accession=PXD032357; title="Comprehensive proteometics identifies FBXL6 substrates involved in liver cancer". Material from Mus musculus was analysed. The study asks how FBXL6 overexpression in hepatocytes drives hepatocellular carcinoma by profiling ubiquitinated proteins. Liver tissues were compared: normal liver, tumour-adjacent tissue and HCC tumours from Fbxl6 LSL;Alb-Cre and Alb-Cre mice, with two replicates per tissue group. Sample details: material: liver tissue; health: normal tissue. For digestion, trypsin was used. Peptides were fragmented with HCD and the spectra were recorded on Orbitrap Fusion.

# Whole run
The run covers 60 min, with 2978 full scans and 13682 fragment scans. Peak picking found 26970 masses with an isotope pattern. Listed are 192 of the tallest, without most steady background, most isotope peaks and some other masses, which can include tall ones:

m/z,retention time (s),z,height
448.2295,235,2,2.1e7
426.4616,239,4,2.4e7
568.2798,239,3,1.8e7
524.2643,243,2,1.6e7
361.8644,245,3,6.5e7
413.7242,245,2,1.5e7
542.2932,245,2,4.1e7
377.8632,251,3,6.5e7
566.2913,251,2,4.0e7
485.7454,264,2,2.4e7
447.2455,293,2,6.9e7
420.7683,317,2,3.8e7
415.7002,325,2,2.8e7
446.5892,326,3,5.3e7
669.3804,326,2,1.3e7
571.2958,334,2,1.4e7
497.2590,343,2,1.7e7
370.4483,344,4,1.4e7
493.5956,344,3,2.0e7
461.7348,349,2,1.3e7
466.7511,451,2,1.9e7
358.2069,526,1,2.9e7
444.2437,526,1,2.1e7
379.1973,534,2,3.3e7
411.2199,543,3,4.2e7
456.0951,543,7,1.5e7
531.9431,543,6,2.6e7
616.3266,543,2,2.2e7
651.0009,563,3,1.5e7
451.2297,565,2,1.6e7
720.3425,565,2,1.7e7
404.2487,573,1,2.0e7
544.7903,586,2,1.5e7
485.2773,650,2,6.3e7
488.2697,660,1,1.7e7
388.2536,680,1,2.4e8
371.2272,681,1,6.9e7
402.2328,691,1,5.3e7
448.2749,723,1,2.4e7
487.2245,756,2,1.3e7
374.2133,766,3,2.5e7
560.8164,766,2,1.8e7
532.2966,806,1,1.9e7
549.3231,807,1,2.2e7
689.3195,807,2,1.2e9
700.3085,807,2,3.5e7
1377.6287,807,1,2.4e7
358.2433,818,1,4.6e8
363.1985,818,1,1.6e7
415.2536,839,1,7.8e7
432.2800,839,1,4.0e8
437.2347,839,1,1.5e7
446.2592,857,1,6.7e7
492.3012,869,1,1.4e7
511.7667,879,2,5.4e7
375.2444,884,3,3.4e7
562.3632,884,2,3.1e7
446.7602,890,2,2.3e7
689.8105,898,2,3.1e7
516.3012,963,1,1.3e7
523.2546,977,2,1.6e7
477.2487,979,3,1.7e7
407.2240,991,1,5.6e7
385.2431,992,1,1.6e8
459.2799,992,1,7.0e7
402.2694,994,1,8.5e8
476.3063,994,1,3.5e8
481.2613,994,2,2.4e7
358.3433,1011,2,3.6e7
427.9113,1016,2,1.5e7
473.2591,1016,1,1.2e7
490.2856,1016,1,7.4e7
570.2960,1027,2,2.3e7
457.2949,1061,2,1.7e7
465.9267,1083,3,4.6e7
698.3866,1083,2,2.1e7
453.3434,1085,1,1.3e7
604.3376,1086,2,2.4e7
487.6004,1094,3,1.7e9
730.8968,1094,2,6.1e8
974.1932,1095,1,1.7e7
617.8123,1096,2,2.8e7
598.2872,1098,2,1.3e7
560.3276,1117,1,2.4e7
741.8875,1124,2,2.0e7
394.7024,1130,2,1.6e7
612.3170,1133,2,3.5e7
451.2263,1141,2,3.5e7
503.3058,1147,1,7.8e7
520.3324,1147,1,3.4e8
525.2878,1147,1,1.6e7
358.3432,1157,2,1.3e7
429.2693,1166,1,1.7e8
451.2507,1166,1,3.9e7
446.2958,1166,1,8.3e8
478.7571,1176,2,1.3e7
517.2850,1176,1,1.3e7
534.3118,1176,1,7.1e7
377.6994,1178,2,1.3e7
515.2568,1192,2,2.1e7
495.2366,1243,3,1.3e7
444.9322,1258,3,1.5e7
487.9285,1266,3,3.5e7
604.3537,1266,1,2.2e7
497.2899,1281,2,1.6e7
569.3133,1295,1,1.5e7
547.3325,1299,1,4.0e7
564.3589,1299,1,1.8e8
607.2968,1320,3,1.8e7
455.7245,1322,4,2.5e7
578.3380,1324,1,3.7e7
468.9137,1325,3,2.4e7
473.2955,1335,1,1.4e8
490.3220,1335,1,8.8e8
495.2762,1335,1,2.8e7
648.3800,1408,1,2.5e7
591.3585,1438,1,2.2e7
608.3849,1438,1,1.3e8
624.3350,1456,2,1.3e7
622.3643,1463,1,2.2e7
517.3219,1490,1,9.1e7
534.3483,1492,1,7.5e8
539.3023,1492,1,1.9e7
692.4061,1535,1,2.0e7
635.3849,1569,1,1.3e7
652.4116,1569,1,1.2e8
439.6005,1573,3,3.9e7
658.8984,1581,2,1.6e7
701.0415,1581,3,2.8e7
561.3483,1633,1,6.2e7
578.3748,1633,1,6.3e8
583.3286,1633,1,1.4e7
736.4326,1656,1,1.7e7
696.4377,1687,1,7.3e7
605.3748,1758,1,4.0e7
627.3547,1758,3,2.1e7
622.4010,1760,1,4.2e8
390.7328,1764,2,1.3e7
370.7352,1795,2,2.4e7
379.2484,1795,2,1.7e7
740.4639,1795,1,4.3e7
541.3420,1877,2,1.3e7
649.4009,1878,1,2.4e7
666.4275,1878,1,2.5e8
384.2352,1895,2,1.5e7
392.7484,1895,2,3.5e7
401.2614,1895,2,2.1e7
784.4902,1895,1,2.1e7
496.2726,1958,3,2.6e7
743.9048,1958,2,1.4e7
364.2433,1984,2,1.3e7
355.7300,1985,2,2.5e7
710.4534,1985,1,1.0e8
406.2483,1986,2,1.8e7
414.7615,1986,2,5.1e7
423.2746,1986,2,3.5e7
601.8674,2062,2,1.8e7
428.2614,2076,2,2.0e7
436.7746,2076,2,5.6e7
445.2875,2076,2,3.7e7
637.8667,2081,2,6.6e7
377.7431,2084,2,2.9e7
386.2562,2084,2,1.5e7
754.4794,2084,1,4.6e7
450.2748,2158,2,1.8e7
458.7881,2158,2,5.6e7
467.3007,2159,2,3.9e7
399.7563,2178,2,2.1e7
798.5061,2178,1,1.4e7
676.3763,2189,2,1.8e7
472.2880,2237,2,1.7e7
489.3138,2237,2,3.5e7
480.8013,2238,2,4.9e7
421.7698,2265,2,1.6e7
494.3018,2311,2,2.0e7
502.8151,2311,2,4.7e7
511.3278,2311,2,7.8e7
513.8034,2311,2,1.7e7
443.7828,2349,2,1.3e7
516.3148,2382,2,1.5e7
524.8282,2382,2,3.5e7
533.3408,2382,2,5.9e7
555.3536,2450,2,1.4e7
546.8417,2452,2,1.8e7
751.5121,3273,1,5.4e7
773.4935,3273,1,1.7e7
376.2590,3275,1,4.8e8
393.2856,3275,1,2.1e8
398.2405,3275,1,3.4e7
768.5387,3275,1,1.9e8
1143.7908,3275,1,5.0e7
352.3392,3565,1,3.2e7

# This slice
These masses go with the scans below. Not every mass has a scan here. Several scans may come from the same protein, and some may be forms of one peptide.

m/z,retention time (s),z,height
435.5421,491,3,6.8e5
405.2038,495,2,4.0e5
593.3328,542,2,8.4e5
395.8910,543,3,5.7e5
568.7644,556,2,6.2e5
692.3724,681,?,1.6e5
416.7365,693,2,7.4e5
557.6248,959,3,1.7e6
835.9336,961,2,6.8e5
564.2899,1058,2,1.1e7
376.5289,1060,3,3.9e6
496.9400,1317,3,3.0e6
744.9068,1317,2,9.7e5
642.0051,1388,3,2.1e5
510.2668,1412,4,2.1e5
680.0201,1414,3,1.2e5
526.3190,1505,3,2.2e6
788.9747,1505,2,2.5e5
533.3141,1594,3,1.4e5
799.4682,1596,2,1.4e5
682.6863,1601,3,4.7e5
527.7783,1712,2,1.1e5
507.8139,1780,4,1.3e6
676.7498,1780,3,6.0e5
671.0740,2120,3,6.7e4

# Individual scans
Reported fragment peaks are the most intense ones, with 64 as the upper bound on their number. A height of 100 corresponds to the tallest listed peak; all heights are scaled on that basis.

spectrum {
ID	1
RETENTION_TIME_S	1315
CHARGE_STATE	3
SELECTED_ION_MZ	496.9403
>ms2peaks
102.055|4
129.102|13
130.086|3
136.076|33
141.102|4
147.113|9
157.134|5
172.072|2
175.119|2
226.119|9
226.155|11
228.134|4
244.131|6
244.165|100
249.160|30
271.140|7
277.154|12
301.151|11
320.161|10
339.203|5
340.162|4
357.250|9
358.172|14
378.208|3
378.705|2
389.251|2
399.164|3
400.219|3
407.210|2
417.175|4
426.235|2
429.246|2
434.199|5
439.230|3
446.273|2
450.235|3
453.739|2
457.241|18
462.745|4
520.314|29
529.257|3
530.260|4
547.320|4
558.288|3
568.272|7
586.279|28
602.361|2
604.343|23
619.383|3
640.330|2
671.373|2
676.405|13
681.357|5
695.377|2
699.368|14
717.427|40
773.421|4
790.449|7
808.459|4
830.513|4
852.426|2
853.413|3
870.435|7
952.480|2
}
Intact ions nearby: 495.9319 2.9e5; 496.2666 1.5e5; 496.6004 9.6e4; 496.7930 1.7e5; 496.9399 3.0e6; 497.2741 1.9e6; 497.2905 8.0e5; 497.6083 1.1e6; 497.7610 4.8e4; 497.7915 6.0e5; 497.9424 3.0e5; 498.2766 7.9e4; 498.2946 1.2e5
Fragment ions: 102.06 (immonium E); 129.10 (y1-H2O); 130.09 (y1-NH3); 136.08 (immonium Y); 147.11 (y1); 172.07 (internal NG); 226.16 (y2-H2O); 228.13 (internal LN); 244.17 (y2); 249.16 (internal YI-CO); 271.14 (internal NGV); 277.15 (internal YI); 320.16 (internal GVY); 340.16 (b2-H2O); 357.25 (y3); 358.17 (b2); 407.21 (b6^2+); 429.25 (a3); 439.23 (b3-H2O); 457.24 (b3); 520.31 (y4); 558.29 (a4); 568.27 (b4-H2O); 586.28 (b4); 602.36 (y5-NH3); 619.38 (y5); 671.37 (a5); 676.41 (y6); 681.36 (b5-H2O); 699.37 (b5); 773.42 (y7-NH3); 790.45 (y7); 852.43 (b7-H2O); 853.41 (b7-NH3); 870.44 (b7); 952.48 (b8-NH3)
Plausible peptides:
* K[GG]DVELNGVYIPK [99%]

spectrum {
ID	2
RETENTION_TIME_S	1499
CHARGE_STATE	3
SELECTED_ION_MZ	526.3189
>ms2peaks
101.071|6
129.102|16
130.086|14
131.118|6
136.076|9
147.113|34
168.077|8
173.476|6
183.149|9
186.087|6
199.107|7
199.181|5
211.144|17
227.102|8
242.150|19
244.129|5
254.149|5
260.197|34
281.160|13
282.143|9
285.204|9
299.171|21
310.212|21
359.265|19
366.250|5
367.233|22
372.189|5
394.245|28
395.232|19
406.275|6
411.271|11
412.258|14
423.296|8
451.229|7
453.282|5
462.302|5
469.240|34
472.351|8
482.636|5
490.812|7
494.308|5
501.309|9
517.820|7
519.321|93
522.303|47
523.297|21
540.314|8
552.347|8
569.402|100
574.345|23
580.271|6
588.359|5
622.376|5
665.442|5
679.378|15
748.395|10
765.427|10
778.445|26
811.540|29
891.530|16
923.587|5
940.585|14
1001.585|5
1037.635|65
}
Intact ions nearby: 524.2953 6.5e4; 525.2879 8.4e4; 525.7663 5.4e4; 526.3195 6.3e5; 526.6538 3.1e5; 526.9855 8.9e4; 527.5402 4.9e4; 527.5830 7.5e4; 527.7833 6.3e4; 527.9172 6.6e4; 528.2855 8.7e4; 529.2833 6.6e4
Fragment ions: 101.07 (a1); 129.10 (y1-H2O); 130.09 (y1-NH3); 147.11 (y1); 168.08 (b2-H2O); 183.15 (internal PI-CO); 186.09 (b2); 199.11 (internal PE-CO); 211.14 (internal PI); 227.10 (internal PE); 242.15 (internal LQ); 260.20 (y2); 281.16 (b3-H2O); 282.14 (b3-NH3); 285.20 (y5^2+); 299.17 (b3); 310.21 (internal PIV); 359.27 (y3); 372.19 (internal EK[GG]); 394.25 (b4-H2O); 395.23 (b4-NH3); 406.28 (y6^2+); 412.26 (b4); 423.30 (internal PIVL); 451.23 (internal PEK[GG]-H2O); 453.28 (internal K[GG]PI); 469.24 (internal PEK[GG]); 472.35 (y4); 519.32 (y8^2+); 522.30 (b5-H2O); 540.31 (b5); 552.35 (internal K[GG]PIV); 569.40 (y5); 574.35 (y9-H2O^2+); 679.38 (internal PEK[GG]PI); 748.40 (b7-H2O); 778.45 (internal PEK[GG]PIV); 811.54 (y6); 940.59 (y7); 1037.64 (y8)
Plausible peptides:
* QGLLQPEK[GG]PIVLK [50%]
* QGILQPEK[GG]PIVLK [50%]

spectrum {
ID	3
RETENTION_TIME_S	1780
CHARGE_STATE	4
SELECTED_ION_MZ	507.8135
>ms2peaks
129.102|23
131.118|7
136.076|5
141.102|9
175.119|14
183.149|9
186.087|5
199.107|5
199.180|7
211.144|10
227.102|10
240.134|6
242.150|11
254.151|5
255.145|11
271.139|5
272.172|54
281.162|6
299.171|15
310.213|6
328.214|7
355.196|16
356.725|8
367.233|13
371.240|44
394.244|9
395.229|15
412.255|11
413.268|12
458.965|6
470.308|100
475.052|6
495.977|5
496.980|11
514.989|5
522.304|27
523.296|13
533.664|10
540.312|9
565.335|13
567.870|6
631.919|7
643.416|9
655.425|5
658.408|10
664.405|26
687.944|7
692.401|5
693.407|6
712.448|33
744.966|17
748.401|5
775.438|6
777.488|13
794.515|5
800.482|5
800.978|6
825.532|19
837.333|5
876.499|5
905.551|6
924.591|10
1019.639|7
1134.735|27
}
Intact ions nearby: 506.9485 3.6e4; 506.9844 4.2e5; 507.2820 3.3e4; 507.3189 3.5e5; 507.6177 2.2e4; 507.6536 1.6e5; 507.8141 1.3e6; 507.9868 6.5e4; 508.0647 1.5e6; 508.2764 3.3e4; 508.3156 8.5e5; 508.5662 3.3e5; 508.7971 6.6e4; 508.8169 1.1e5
Fragment ions: 175.12 (y1); 183.15 (internal PI-CO); 186.09 (b2); 199.11 (internal PE-CO); 211.14 (internal PI); 227.10 (internal PE); 242.15 (internal LQ); 255.15 (y2-NH3); 272.17 (y2); 281.16 (b3-H2O); 299.17 (b3); 310.21 (internal PIV); 355.20 (internal PEK); 356.73 (y5^2+); 371.24 (y3); 394.24 (b4-H2O); 395.23 (b4-NH3); 412.26 (b4); 413.27 (y6^2+); 470.31 (y4); 496.98 (y12^3+); 522.30 (b5-H2O); 540.31 (b5); 565.34 (internal PEKPI); 567.87 (y9^2+); 631.92 (y10^2+); 664.41 (internal PEKPIV); 712.45 (y5); 744.97 (y12^2+); 748.40 (b7-H2O); 800.48 (y13-NH3^2+); 800.98 (y13-NH3^2+ M+1); 825.53 (y6); 876.50 (b8-H2O); 924.59 (y7); 1134.74 (y9)
Plausible peptides:
* QGLLQPEKPIVLK[GG]VVPR [50%]
* QGILQPEKPIVLK[GG]VVPR [50%]

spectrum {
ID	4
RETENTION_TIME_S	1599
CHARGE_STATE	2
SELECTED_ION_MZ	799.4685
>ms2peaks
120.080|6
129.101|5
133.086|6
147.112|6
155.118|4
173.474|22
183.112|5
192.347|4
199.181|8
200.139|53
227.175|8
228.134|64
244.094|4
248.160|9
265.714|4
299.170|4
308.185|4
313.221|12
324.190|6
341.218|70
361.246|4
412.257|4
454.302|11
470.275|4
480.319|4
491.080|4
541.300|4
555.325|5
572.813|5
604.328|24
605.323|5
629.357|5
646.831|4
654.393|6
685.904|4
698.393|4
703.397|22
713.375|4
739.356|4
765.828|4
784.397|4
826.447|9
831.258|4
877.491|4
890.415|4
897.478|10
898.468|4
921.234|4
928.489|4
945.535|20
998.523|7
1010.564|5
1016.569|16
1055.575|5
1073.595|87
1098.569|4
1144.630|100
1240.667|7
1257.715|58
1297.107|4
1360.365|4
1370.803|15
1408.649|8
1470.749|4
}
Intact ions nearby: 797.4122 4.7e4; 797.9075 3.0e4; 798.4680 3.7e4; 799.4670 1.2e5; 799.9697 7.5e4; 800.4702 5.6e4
Fragment ions: 129.10 (y1-H2O); 147.11 (y1); 199.18 (internal LL-CO); 200.14 (a2); 227.18 (internal LL); 228.13 (b2); 244.09 (internal NE); 248.16 (y2); 313.22 (a3); 324.19 (b3-NH3); 341.22 (b3); 361.25 (y3); 454.30 (b4); 470.28 (internal GAK[GG]V); 572.81 (y10^2+); 604.33 (y5); 629.36 (y11^2+); 685.90 (y12^2+); 703.40 (y6); 945.54 (y7); 1016.57 (y8); 1055.58 (y9-H2O); 1073.60 (y9); 1144.63 (y10); 1257.72 (y11); 1370.80 (y12)
Plausible peptides:
* NLLLAGAK[GG]VNELTK [99%]

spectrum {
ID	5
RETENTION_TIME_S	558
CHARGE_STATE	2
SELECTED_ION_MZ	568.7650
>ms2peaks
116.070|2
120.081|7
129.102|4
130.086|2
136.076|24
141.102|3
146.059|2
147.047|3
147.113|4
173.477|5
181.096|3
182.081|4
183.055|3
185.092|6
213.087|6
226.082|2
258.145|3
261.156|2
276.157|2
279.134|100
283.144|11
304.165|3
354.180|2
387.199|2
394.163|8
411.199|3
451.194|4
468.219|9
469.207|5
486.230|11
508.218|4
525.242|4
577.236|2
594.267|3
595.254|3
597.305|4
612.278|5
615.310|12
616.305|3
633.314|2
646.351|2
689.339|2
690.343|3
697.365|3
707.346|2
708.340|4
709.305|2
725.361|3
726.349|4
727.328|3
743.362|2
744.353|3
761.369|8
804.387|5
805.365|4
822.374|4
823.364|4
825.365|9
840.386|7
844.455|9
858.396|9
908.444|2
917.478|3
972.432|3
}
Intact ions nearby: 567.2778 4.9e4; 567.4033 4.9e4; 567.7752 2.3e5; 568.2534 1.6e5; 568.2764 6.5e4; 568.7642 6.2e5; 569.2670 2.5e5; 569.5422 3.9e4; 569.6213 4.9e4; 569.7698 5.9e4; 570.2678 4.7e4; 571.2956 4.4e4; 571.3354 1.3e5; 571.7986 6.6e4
Fragment ions: 136.08 (immonium Y); 182.08 (y1); 185.09 (internal DP-CO); 213.09 (internal DP); 226.08 (b2-H2O); 258.15 (internal GSI); 279.13 (y2); 387.20 (internal K[GG]GS); 394.16 (y3); 468.22 (b3-H2O); 469.21 (b3-NH3); 486.23 (b3); 525.24 (b4-H2O); 612.28 (b5-H2O); 725.36 (b6-H2O); 726.35 (b6-NH3); 743.36 (b6); 840.39 (b7-H2O); 858.40 (b7)
Plausible peptides:
* ENK[GG]GSIDPY [99%]

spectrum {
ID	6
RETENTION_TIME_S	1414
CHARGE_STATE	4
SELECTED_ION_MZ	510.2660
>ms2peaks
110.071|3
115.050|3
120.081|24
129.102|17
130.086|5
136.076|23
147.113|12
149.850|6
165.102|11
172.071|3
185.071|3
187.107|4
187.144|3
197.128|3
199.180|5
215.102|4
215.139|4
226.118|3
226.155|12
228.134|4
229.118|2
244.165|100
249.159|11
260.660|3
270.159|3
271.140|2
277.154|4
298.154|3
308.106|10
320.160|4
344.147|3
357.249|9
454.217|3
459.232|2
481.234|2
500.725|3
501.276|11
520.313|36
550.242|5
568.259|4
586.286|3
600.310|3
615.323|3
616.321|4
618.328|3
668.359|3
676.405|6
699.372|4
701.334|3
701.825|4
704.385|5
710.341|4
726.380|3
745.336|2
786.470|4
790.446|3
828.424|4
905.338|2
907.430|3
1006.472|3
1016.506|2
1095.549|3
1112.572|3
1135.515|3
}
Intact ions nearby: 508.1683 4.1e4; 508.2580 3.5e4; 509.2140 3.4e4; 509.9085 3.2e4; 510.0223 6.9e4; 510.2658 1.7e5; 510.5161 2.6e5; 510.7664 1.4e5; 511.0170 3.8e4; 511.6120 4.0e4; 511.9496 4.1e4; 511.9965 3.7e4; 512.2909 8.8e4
Against scan 1, this peptide measures about 549.24 Da heavier. The peaks in common include scan 1's y1, y2, y3, y4, y6 and y7. Moved by the same mass: that scan's b3 to 1006.47 (b6 here), b4 to 1135.52 (b7 here).
Fragment ions: 120.08 (immonium F); 129.10 (y1-H2O); 130.09 (y1-NH3); 136.08 (immonium Y); 147.11 (y1); 172.07 (internal NG); 187.11 (internal DV-CO); 215.10 (internal DV); 226.16 (y2-H2O); 228.13 (internal LN); 229.12 (internal VE); 244.17 (y2); 249.16 (internal YI-CO); 260.66 (y4^2+); 271.14 (internal NGV); 277.15 (internal YI); 308.11 (b2); 320.16 (internal GVY); 344.15 (internal DVE); 357.25 (y3); 520.31 (y4); 550.24 (b3); 568.26 (b7^2+); 586.29 (internal K[GG]DVE); 600.31 (internal K[GG]K[GG]D); 615.32 (y11-NH3^2+); 676.41 (y6); 701.33 (b10-H2O^2+); 701.83 (b10-NH3^2+); 710.34 (b10^2+); 790.45 (y7); 1006.47 (b6); 1135.52 (b7)
Plausible peptides:
* FC[Carbamidomethyl]K[GG]K[GG]DVELNGVYIPK [90%]

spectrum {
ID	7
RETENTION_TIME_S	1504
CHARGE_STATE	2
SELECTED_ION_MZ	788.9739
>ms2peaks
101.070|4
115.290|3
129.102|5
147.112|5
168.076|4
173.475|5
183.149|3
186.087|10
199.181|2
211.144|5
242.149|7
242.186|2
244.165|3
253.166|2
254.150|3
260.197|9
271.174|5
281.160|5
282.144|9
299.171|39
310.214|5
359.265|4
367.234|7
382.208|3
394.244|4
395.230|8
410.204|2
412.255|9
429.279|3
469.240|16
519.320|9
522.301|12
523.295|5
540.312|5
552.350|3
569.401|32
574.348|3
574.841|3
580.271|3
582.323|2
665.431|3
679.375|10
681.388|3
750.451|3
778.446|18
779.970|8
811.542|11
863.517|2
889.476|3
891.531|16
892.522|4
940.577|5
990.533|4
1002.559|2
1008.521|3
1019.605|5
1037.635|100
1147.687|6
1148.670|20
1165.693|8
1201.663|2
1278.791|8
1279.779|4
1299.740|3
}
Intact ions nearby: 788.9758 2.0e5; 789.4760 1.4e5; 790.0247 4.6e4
Fragment ions: 101.07 (a1); 129.10 (y1-H2O); 147.11 (y1); 168.08 (b2-H2O); 183.15 (internal PI-CO); 186.09 (b2); 211.14 (internal PI); 242.15 (internal LQ); 242.19 (y2-H2O); 260.20 (y2); 271.17 (a3); 281.16 (b3-H2O); 282.14 (b3-NH3); 299.17 (b3); 310.21 (internal PIV); 359.27 (y3); 394.24 (b4-H2O); 395.23 (b4-NH3); 412.26 (b4); 469.24 (internal PEK[GG]); 519.32 (y8^2+); 522.30 (b5-H2O); 540.31 (b5); 552.35 (internal K[GG]PIV); 569.40 (y5); 574.35 (y9-H2O^2+); 574.84 (y9-NH3^2+); 582.32 (internal EK[GG]PI); 679.38 (internal PEK[GG]PI); 778.45 (internal PEK[GG]PIV); 779.97 (p-H2O^2+); 811.54 (y6); 940.58 (y7); 990.53 (b8-H2O); 1037.64 (y8); 1147.69 (y9-H2O); 1148.67 (y9-NH3); 1165.69 (y9); 1201.66 (b10-NH3); 1299.74 (b11-H2O)
Plausible peptides:
* QGLLQPEK[GG]PIVLK [50%]
* QGILQPEK[GG]PIVLK [50%]

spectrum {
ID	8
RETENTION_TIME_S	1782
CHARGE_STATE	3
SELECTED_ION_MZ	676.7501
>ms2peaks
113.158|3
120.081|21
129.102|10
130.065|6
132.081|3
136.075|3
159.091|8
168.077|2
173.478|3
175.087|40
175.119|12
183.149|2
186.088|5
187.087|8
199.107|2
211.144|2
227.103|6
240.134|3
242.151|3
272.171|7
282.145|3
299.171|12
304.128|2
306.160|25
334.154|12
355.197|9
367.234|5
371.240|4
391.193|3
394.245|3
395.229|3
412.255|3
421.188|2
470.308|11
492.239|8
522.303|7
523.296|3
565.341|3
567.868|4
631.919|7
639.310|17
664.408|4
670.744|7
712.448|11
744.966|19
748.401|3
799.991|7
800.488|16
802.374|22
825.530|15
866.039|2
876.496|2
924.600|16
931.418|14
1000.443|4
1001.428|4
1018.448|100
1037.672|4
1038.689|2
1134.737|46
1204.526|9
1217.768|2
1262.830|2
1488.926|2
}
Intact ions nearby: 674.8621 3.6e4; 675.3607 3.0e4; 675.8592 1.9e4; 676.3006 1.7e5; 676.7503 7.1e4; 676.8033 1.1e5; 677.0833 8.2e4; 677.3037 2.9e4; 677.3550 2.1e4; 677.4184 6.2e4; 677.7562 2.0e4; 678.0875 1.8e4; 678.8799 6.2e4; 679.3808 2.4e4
Fragment ions: 168.08 (b2-H2O); 175.12 (y1); 186.09 (b2); 272.17 (y2); 282.15 (b3-NH3); 299.17 (b3); 355.20 (internal PEK); 371.24 (y3); 394.25 (b4-H2O); 395.23 (b4-NH3); 412.26 (b4); 470.31 (y4); 522.30 (b5-H2O); 567.87 (y9^2+); 631.92 (y10^2+); 670.74 (p-H2O^3+); 712.45 (y5); 744.97 (y12^2+); 748.40 (b7-H2O); 799.99 (y13-H2O^2+); 800.49 (y13-NH3^2+); 825.53 (y6); 876.50 (b8-H2O); 924.60 (y7); 1134.74 (y9); 1262.83 (y10); 1488.93 (y12)
Plausible peptides:
* QGLLQPEKPIVLK[GG]VVPR [50%]
* QGILQPEKPIVLK[GG]VVPR [50%]
Further peaks fit a co-eluting peptide: FWSEYFTTDR/2 at m/z 676.30, with 334.15 (b2); 391.19 (y3); 421.19 (b3); 492.24 (y4); 639.31 (y5); 802.37 (y6); 931.42 (y7); 1018.45 (y8); 1204.53 (y9)

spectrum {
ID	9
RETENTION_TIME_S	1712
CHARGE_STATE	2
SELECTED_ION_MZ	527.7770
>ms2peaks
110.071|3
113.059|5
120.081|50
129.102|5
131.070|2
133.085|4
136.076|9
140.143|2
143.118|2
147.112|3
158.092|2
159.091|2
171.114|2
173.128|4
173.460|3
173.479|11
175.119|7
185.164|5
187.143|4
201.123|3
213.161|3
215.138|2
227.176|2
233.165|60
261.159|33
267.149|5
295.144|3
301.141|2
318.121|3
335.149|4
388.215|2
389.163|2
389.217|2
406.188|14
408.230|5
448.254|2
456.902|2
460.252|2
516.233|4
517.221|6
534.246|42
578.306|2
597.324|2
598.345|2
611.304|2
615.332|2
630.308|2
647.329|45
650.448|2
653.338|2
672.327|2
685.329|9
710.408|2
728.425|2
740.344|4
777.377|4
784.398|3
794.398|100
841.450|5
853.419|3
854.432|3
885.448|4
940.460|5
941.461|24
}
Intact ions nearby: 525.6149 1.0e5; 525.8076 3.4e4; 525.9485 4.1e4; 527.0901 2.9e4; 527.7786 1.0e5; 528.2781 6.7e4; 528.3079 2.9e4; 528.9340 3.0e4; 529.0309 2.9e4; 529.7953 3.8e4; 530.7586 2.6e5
Fragment ions: 120.08 (immonium F); 158.09 (y1-NH3); 175.12 (y1); 233.17 (a2); 261.16 (b2); 267.15 (internal FF-CO); 295.14 (internal FF); 318.12 (y2-NH3); 335.15 (y2); 389.16 (y3-NH3); 389.22 (internal FIQ); 406.19 (y3); 408.23 (b3); 460.25 (internal FIQA); 516.23 (y4-H2O); 517.22 (y4-NH3); 534.25 (y4); 630.31 (y5-NH3); 647.33 (y5); 777.38 (y6-NH3); 794.40 (y6); 941.46 (y7)
Plausible peptides:
* LFFIQAC[Carbamidomethyl]R [99%]

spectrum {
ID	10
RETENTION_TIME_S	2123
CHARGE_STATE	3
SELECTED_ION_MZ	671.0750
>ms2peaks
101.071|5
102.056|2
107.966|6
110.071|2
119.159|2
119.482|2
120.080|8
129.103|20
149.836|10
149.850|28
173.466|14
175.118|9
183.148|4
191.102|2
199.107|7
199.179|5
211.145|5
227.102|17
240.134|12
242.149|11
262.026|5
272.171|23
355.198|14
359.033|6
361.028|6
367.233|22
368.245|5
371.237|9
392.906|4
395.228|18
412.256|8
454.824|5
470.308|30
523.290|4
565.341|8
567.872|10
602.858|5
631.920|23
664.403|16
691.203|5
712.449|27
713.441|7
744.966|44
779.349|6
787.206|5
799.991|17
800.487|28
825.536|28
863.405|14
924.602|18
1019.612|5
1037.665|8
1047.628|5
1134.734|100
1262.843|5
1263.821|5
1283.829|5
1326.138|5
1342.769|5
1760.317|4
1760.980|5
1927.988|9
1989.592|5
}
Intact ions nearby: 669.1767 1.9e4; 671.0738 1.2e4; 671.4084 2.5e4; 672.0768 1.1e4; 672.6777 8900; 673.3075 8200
Fragment ions: 101.07 (immonium Q); 102.06 (immonium E); 175.12 (y1); 183.15 (internal PI-CO); 199.11 (internal PE-CO); 211.15 (internal PI); 227.10 (internal PE); 242.15 (internal LQ); 272.17 (y2); 355.20 (internal PEK); 367.23 (a4); 371.24 (y3); 395.23 (b4); 412.26 (internal GLLQ); 470.31 (y4); 523.29 (b5); 567.87 (y9^2+); 631.92 (y10^2+); 664.40 (internal PEKPIV); 712.45 (y5); 744.97 (y12^2+); 799.99 (y13-H2O^2+); 800.49 (y13-NH3^2+); 825.54 (y6); 924.60 (y7); 1037.67 (y8); 1134.73 (y9); 1262.84 (y10)
Plausible peptides:
* [Gln->pyro-Glu]-QGLLQPEKPIVLK[GG]VVPR [50%]
* [Gln->pyro-Glu]-QGILQPEKPIVLK[GG]VVPR [50%]

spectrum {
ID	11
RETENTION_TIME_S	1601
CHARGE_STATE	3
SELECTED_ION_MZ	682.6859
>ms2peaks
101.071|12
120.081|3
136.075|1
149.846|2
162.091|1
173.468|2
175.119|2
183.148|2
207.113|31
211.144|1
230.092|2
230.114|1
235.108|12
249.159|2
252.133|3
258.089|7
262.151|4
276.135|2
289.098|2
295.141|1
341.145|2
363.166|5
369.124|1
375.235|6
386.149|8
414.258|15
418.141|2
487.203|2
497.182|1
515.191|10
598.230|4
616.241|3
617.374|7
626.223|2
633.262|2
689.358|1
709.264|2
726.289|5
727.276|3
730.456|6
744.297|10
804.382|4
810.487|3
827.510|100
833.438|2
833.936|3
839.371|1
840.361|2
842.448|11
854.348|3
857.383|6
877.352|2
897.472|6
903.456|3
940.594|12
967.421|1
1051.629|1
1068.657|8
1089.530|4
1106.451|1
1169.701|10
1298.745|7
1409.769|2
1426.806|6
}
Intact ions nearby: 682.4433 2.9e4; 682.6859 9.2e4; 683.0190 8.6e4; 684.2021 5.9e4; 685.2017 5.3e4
Fragment ions: 101.07 (immonium Q); 120.08 (immonium F); 175.12 (y1); 183.15 (internal IP-CO); 207.11 (a2); 211.14 (internal IP); 230.11 (internal TQ); 235.11 (b2); 258.09 (internal PC[Carbamidomethyl]); 262.15 (y2); 276.14 (internal FQ); 289.10 (internal C[Carbamidomethyl]Q); 363.17 (b3); 375.24 (y3); 386.15 (internal QPC[Carbamidomethyl]); 414.26 (y6^2+); 418.14 (internal C[Carbamidomethyl]QE); 515.19 (internal PC[Carbamidomethyl]QE); 616.24 (internal PC[Carbamidomethyl]QET); 617.37 (y4); 730.46 (y5); 744.30 (internal PC[Carbamidomethyl]QETQ); 810.49 (y6-NH3); 827.51 (y6); 833.44 (y13-H2O^2+); 833.94 (y13-NH3^2+); 842.45 (y13^2+); 877.35 (b7); 897.47 (y14-H2O^2+); 940.59 (y7); 1051.63 (y8-NH3); 1068.66 (y8); 1106.45 (b9); 1169.70 (y9); 1298.75 (y10); 1409.77 (y11-NH3); 1426.81 (y11)
Plausible peptides:
* SFQPC[Carbamidomethyl]QETQIPLK[GG]LSR [99%]

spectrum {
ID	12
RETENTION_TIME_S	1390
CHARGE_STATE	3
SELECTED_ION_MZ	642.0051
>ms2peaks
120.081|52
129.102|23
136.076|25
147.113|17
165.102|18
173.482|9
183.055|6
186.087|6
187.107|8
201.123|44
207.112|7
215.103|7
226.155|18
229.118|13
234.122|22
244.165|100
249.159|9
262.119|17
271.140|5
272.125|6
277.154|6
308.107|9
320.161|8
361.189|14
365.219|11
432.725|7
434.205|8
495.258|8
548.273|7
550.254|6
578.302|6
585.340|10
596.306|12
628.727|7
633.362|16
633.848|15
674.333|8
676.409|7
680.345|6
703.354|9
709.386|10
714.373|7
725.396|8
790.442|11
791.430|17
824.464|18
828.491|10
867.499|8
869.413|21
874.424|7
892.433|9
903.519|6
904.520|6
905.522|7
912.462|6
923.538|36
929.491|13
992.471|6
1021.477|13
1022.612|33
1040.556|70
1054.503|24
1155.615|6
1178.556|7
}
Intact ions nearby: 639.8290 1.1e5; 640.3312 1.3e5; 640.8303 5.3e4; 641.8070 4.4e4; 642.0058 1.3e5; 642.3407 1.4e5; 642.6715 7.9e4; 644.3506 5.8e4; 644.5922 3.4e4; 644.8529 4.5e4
Compared with scan 6, the neutral mass is about 114.04 Da lighter. Recurring here: that scan's b2, y1, y2, y6 and y7. Shifted by that mass: scan 6's b6 to 892.43, b7 to 1021.48.
Fragment ions: 120.08 (immonium F); 129.10 (y1-H2O); 136.08 (immonium Y); 147.11 (y1); 226.16 (y2-H2O); 244.17 (y2); 271.14 (internal NGV); 308.11 (b2); 320.16 (internal GVY); 434.21 (internal NGVY); 676.41 (y6); 790.44 (y7); 874.42 (b6-H2O); 892.43 (b6); 903.52 (y8); 904.52 (y8 M+1); 905.52 (y8 M+2); 1021.48 (b7)
Plausible peptides:
* FC[Carbamidomethyl]K[GG]KDVELNGVYIPK [70%]
* FC[Carbamidomethyl]KK[GG]DVELNGVYIPK [30%]

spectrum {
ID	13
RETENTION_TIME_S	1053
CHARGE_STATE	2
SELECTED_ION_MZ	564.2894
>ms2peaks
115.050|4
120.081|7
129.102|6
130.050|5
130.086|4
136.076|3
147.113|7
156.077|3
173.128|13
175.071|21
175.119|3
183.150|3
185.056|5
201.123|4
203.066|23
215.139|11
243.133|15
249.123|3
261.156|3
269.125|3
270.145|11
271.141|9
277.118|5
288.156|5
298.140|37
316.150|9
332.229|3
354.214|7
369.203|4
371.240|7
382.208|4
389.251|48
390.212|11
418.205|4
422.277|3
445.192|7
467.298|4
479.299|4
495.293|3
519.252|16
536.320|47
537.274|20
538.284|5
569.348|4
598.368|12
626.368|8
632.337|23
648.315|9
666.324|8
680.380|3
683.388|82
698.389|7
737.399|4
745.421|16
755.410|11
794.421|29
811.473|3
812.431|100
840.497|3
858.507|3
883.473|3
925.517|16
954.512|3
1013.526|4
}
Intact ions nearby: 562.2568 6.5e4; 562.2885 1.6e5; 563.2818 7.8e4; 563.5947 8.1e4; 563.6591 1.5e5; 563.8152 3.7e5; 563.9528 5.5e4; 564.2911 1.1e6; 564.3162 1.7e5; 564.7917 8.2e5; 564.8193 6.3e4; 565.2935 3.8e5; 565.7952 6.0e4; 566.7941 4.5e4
Fragment ions: 120.08 (immonium F); 129.10 (y1-H2O); 130.09 (y1-NH3); 147.11 (y1); 173.13 (internal SI-CO); 175.07 (a2); 185.06 (b2-H2O); 201.12 (internal SI); 203.07 (b2); 215.14 (internal IE-CO); 243.13 (internal IE); 249.12 (internal EF-CO); 277.12 (internal EF); 288.16 (a3); 298.14 (b3-H2O); 316.15 (b3); 371.24 (y2-H2O); 389.25 (y2); 390.21 (internal FK[GG]); 445.19 (b4); 536.32 (y3); 537.27 (internal IEFF); 666.32 (internal EFFK[GG]); 683.39 (y4); 794.42 (y5-H2O); 812.43 (y5); 925.52 (y6)
Plausible peptides:
* DSIEFFK[GG]K [99%]

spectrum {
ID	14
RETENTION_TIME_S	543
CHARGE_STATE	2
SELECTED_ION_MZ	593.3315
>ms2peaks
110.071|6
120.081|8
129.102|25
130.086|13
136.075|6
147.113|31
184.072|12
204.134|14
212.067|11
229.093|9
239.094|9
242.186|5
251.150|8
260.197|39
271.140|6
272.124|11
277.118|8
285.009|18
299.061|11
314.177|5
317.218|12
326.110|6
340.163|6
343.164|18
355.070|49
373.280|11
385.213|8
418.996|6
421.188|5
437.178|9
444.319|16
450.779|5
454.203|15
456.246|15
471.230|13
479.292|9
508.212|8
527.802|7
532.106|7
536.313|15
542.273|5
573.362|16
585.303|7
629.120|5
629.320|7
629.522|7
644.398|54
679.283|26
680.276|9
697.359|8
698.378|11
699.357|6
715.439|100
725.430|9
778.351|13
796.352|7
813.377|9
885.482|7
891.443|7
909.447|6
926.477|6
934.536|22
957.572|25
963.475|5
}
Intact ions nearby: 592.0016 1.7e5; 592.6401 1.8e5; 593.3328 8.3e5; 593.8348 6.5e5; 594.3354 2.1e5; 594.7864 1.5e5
Fragment ions: 129.10 (y1-H2O); 130.09 (y1-NH3); 147.11 (y1); 212.07 (b2-NH3); 229.09 (b2); 242.19 (y2-H2O); 260.20 (y2); 272.12 (internal AAE); 343.16 (internal AAEA); 373.28 (y3); 444.32 (y4); 454.20 (b3-NH3); 471.23 (b3); 479.29 (y8^2+); 527.80 (y9-NH3^2+); 536.31 (y9^2+); 542.27 (b4); 573.36 (y5); 644.40 (y6); 715.44 (y7); 796.35 (b7-NH3); 813.38 (b7); 909.45 (b8-NH3); 926.48 (b8); 957.57 (y8)
Plausible peptides:
* NNK[GG]AAEAILK [99%]

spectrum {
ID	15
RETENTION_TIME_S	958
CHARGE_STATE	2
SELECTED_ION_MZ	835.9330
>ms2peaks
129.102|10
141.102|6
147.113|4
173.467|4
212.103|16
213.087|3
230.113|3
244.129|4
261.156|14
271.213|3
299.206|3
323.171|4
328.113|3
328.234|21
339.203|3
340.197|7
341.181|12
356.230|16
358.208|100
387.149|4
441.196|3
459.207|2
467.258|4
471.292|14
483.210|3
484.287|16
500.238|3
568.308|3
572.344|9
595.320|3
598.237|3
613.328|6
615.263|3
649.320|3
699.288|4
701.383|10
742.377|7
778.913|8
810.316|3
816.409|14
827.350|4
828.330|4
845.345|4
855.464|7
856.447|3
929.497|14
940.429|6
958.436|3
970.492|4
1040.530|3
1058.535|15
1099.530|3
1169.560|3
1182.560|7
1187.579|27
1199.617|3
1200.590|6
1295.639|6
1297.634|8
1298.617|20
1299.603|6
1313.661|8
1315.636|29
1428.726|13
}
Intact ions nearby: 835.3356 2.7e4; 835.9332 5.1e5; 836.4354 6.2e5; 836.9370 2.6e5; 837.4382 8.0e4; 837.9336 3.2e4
Fragment ions: 129.10 (y1-H2O); 147.11 (y1); 212.10 (internal PN); 244.13 (y2-NH3); 261.16 (y2); 328.23 (a2); 339.20 (b2-NH3); 340.20 (y3-H2O); 341.18 (y3-NH3); 356.23 (b2); 358.21 (y3); 387.15 (internal QEE); 459.21 (internal IDET); 467.26 (b3-NH3); 471.29 (y4); 484.29 (b3); 500.24 (internal LQEE); 572.34 (y5); 595.32 (b4-H2O); 613.33 (b4); 649.32 (y11-H2O^2+); 701.38 (y6); 742.38 (b5); 816.41 (y7); 855.46 (b6); 929.50 (y8); 970.49 (b7); 1040.53 (y9-H2O); 1058.54 (y9); 1099.53 (b8); 1169.56 (y10-H2O); 1182.56 (b9-H2O); 1187.58 (y10); 1200.59 (b9); 1295.64 (b10-H2O); 1297.63 (y11-H2O); 1298.62 (y11-NH3); 1313.66 (b10); 1315.64 (y11); 1428.73 (y12)
Plausible peptides:
* K[GG]LQEEIDETLPNK [99%]

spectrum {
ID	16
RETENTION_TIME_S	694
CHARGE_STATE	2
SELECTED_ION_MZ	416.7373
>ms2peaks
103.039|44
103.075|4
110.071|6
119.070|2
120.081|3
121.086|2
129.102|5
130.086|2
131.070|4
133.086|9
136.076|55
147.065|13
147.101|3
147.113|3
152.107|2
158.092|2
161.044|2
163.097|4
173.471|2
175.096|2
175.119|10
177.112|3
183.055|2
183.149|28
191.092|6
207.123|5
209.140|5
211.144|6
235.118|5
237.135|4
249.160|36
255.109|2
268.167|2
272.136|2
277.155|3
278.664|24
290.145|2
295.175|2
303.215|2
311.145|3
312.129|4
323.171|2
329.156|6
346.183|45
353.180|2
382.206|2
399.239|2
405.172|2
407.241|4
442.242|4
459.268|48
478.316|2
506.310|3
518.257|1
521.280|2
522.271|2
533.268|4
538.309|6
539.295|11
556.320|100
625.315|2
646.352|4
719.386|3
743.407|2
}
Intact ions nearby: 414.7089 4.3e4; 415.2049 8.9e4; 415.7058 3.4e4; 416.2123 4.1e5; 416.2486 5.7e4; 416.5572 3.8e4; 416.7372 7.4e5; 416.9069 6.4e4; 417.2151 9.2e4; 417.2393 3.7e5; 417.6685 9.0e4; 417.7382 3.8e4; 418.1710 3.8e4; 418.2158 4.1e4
Fragment ions: 136.08 (immonium Y); 158.09 (y1-NH3); 175.12 (y1); 183.15 (internal PI-CO); 211.14 (internal PI); 249.16 (a2); 268.17 (internal PIG); 272.14 (y2-NH3); 277.16 (b2); 278.66 (y5^2+); 329.16 (y3-NH3); 346.18 (y3); 382.21 (internal PIGN); 442.24 (y4-NH3); 459.27 (y4); 539.30 (y5-NH3); 556.32 (y5); 719.39 (y6)
Plausible peptides:
* LYPIGNR [99%]

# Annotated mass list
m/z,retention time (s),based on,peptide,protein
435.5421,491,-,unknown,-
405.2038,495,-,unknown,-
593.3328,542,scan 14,NNK[GG]AAEAILK,Ankfy1
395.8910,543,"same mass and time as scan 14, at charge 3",NNK[GG]AAEAILK,Ankfy1
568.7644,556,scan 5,ENK[GG]GSIDPY,Cyp3a41a (or a close relative)
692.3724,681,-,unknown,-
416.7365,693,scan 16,LYPIGNR,Cyp3a41a
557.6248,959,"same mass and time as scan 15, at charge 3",K[GG]LQEEIDETLPNK,Cyp3a41a
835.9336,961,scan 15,K[GG]LQEEIDETLPNK,Cyp3a41a
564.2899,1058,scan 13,DSIEFFK[GG]K,Cyp3a41a (or a close relative)
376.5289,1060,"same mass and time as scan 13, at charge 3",DSIEFFK[GG]K,Cyp3a41a (or a close relative)
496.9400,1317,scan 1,K[GG]DVELNGVYIPK,Cyp3a41a (or a close relative)
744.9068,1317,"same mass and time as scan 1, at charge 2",K[GG]DVELNGVYIPK,Cyp3a41a (or a close relative)
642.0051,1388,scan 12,FC[Carbamidomethyl]K[GG]KDVELNGVYIPK (site uncertain),Cyp3a41a
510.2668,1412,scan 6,FC[Carbamidomethyl]K[GG]K[GG]DVELNGVYIPK,Cyp3a41a
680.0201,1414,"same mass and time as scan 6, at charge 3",FC[Carbamidomethyl]K[GG]K[GG]DVELNGVYIPK,Cyp3a41a
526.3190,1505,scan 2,QGLLQPEK[GG]PIVLK (I or L uncertain),Cyp3a41a (or a close relative)
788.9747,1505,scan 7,QGLLQPEK[GG]PIVLK (I or L uncertain),Cyp3a41a (or a close relative)
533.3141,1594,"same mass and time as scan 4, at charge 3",NLLLAGAK[GG]VNELTK,Ankfy1
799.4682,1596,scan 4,NLLLAGAK[GG]VNELTK,Ankfy1
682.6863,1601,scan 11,SFQPC[Carbamidomethyl]QETQIPLK[GG]LSR,Cyp3a41a
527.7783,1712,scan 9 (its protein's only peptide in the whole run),LFFIQAC[Carbamidomethyl]R,Casp7 (rests on one peptide)
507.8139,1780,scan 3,QGLLQPEKPIVLK[GG]VVPR (I or L uncertain),Cyp3a41a (or a close relative)
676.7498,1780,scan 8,QGLLQPEKPIVLK[GG]VVPR (I or L uncertain),Cyp3a41a (or a close relative)
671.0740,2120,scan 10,[Gln->pyro-Glu]-QGLLQPEKPIVLK[GG]VVPR (I or L uncertain),Cyp3a41a (or a close relative)

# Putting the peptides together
- Scans 1, 2, 3, 5, 6, 7, 8, 10, 11, 12, 13, 15 and 16: 9 peptides of Cytochrome P450 3A41 (Cyp3a41a, Q9JMA7). These scans cover residues 244-251, 331-343, 367-373, 377-391, 423-431 and 465-497 of its 504 residues. 5 of the peptides could also come from a close relative.
- Scans 4 and 14: 2 peptides of Rabankyrin-5 (Ankfy1, Q810B6). These scans cover residues 849-858 and 924-937 of its 1169 residues.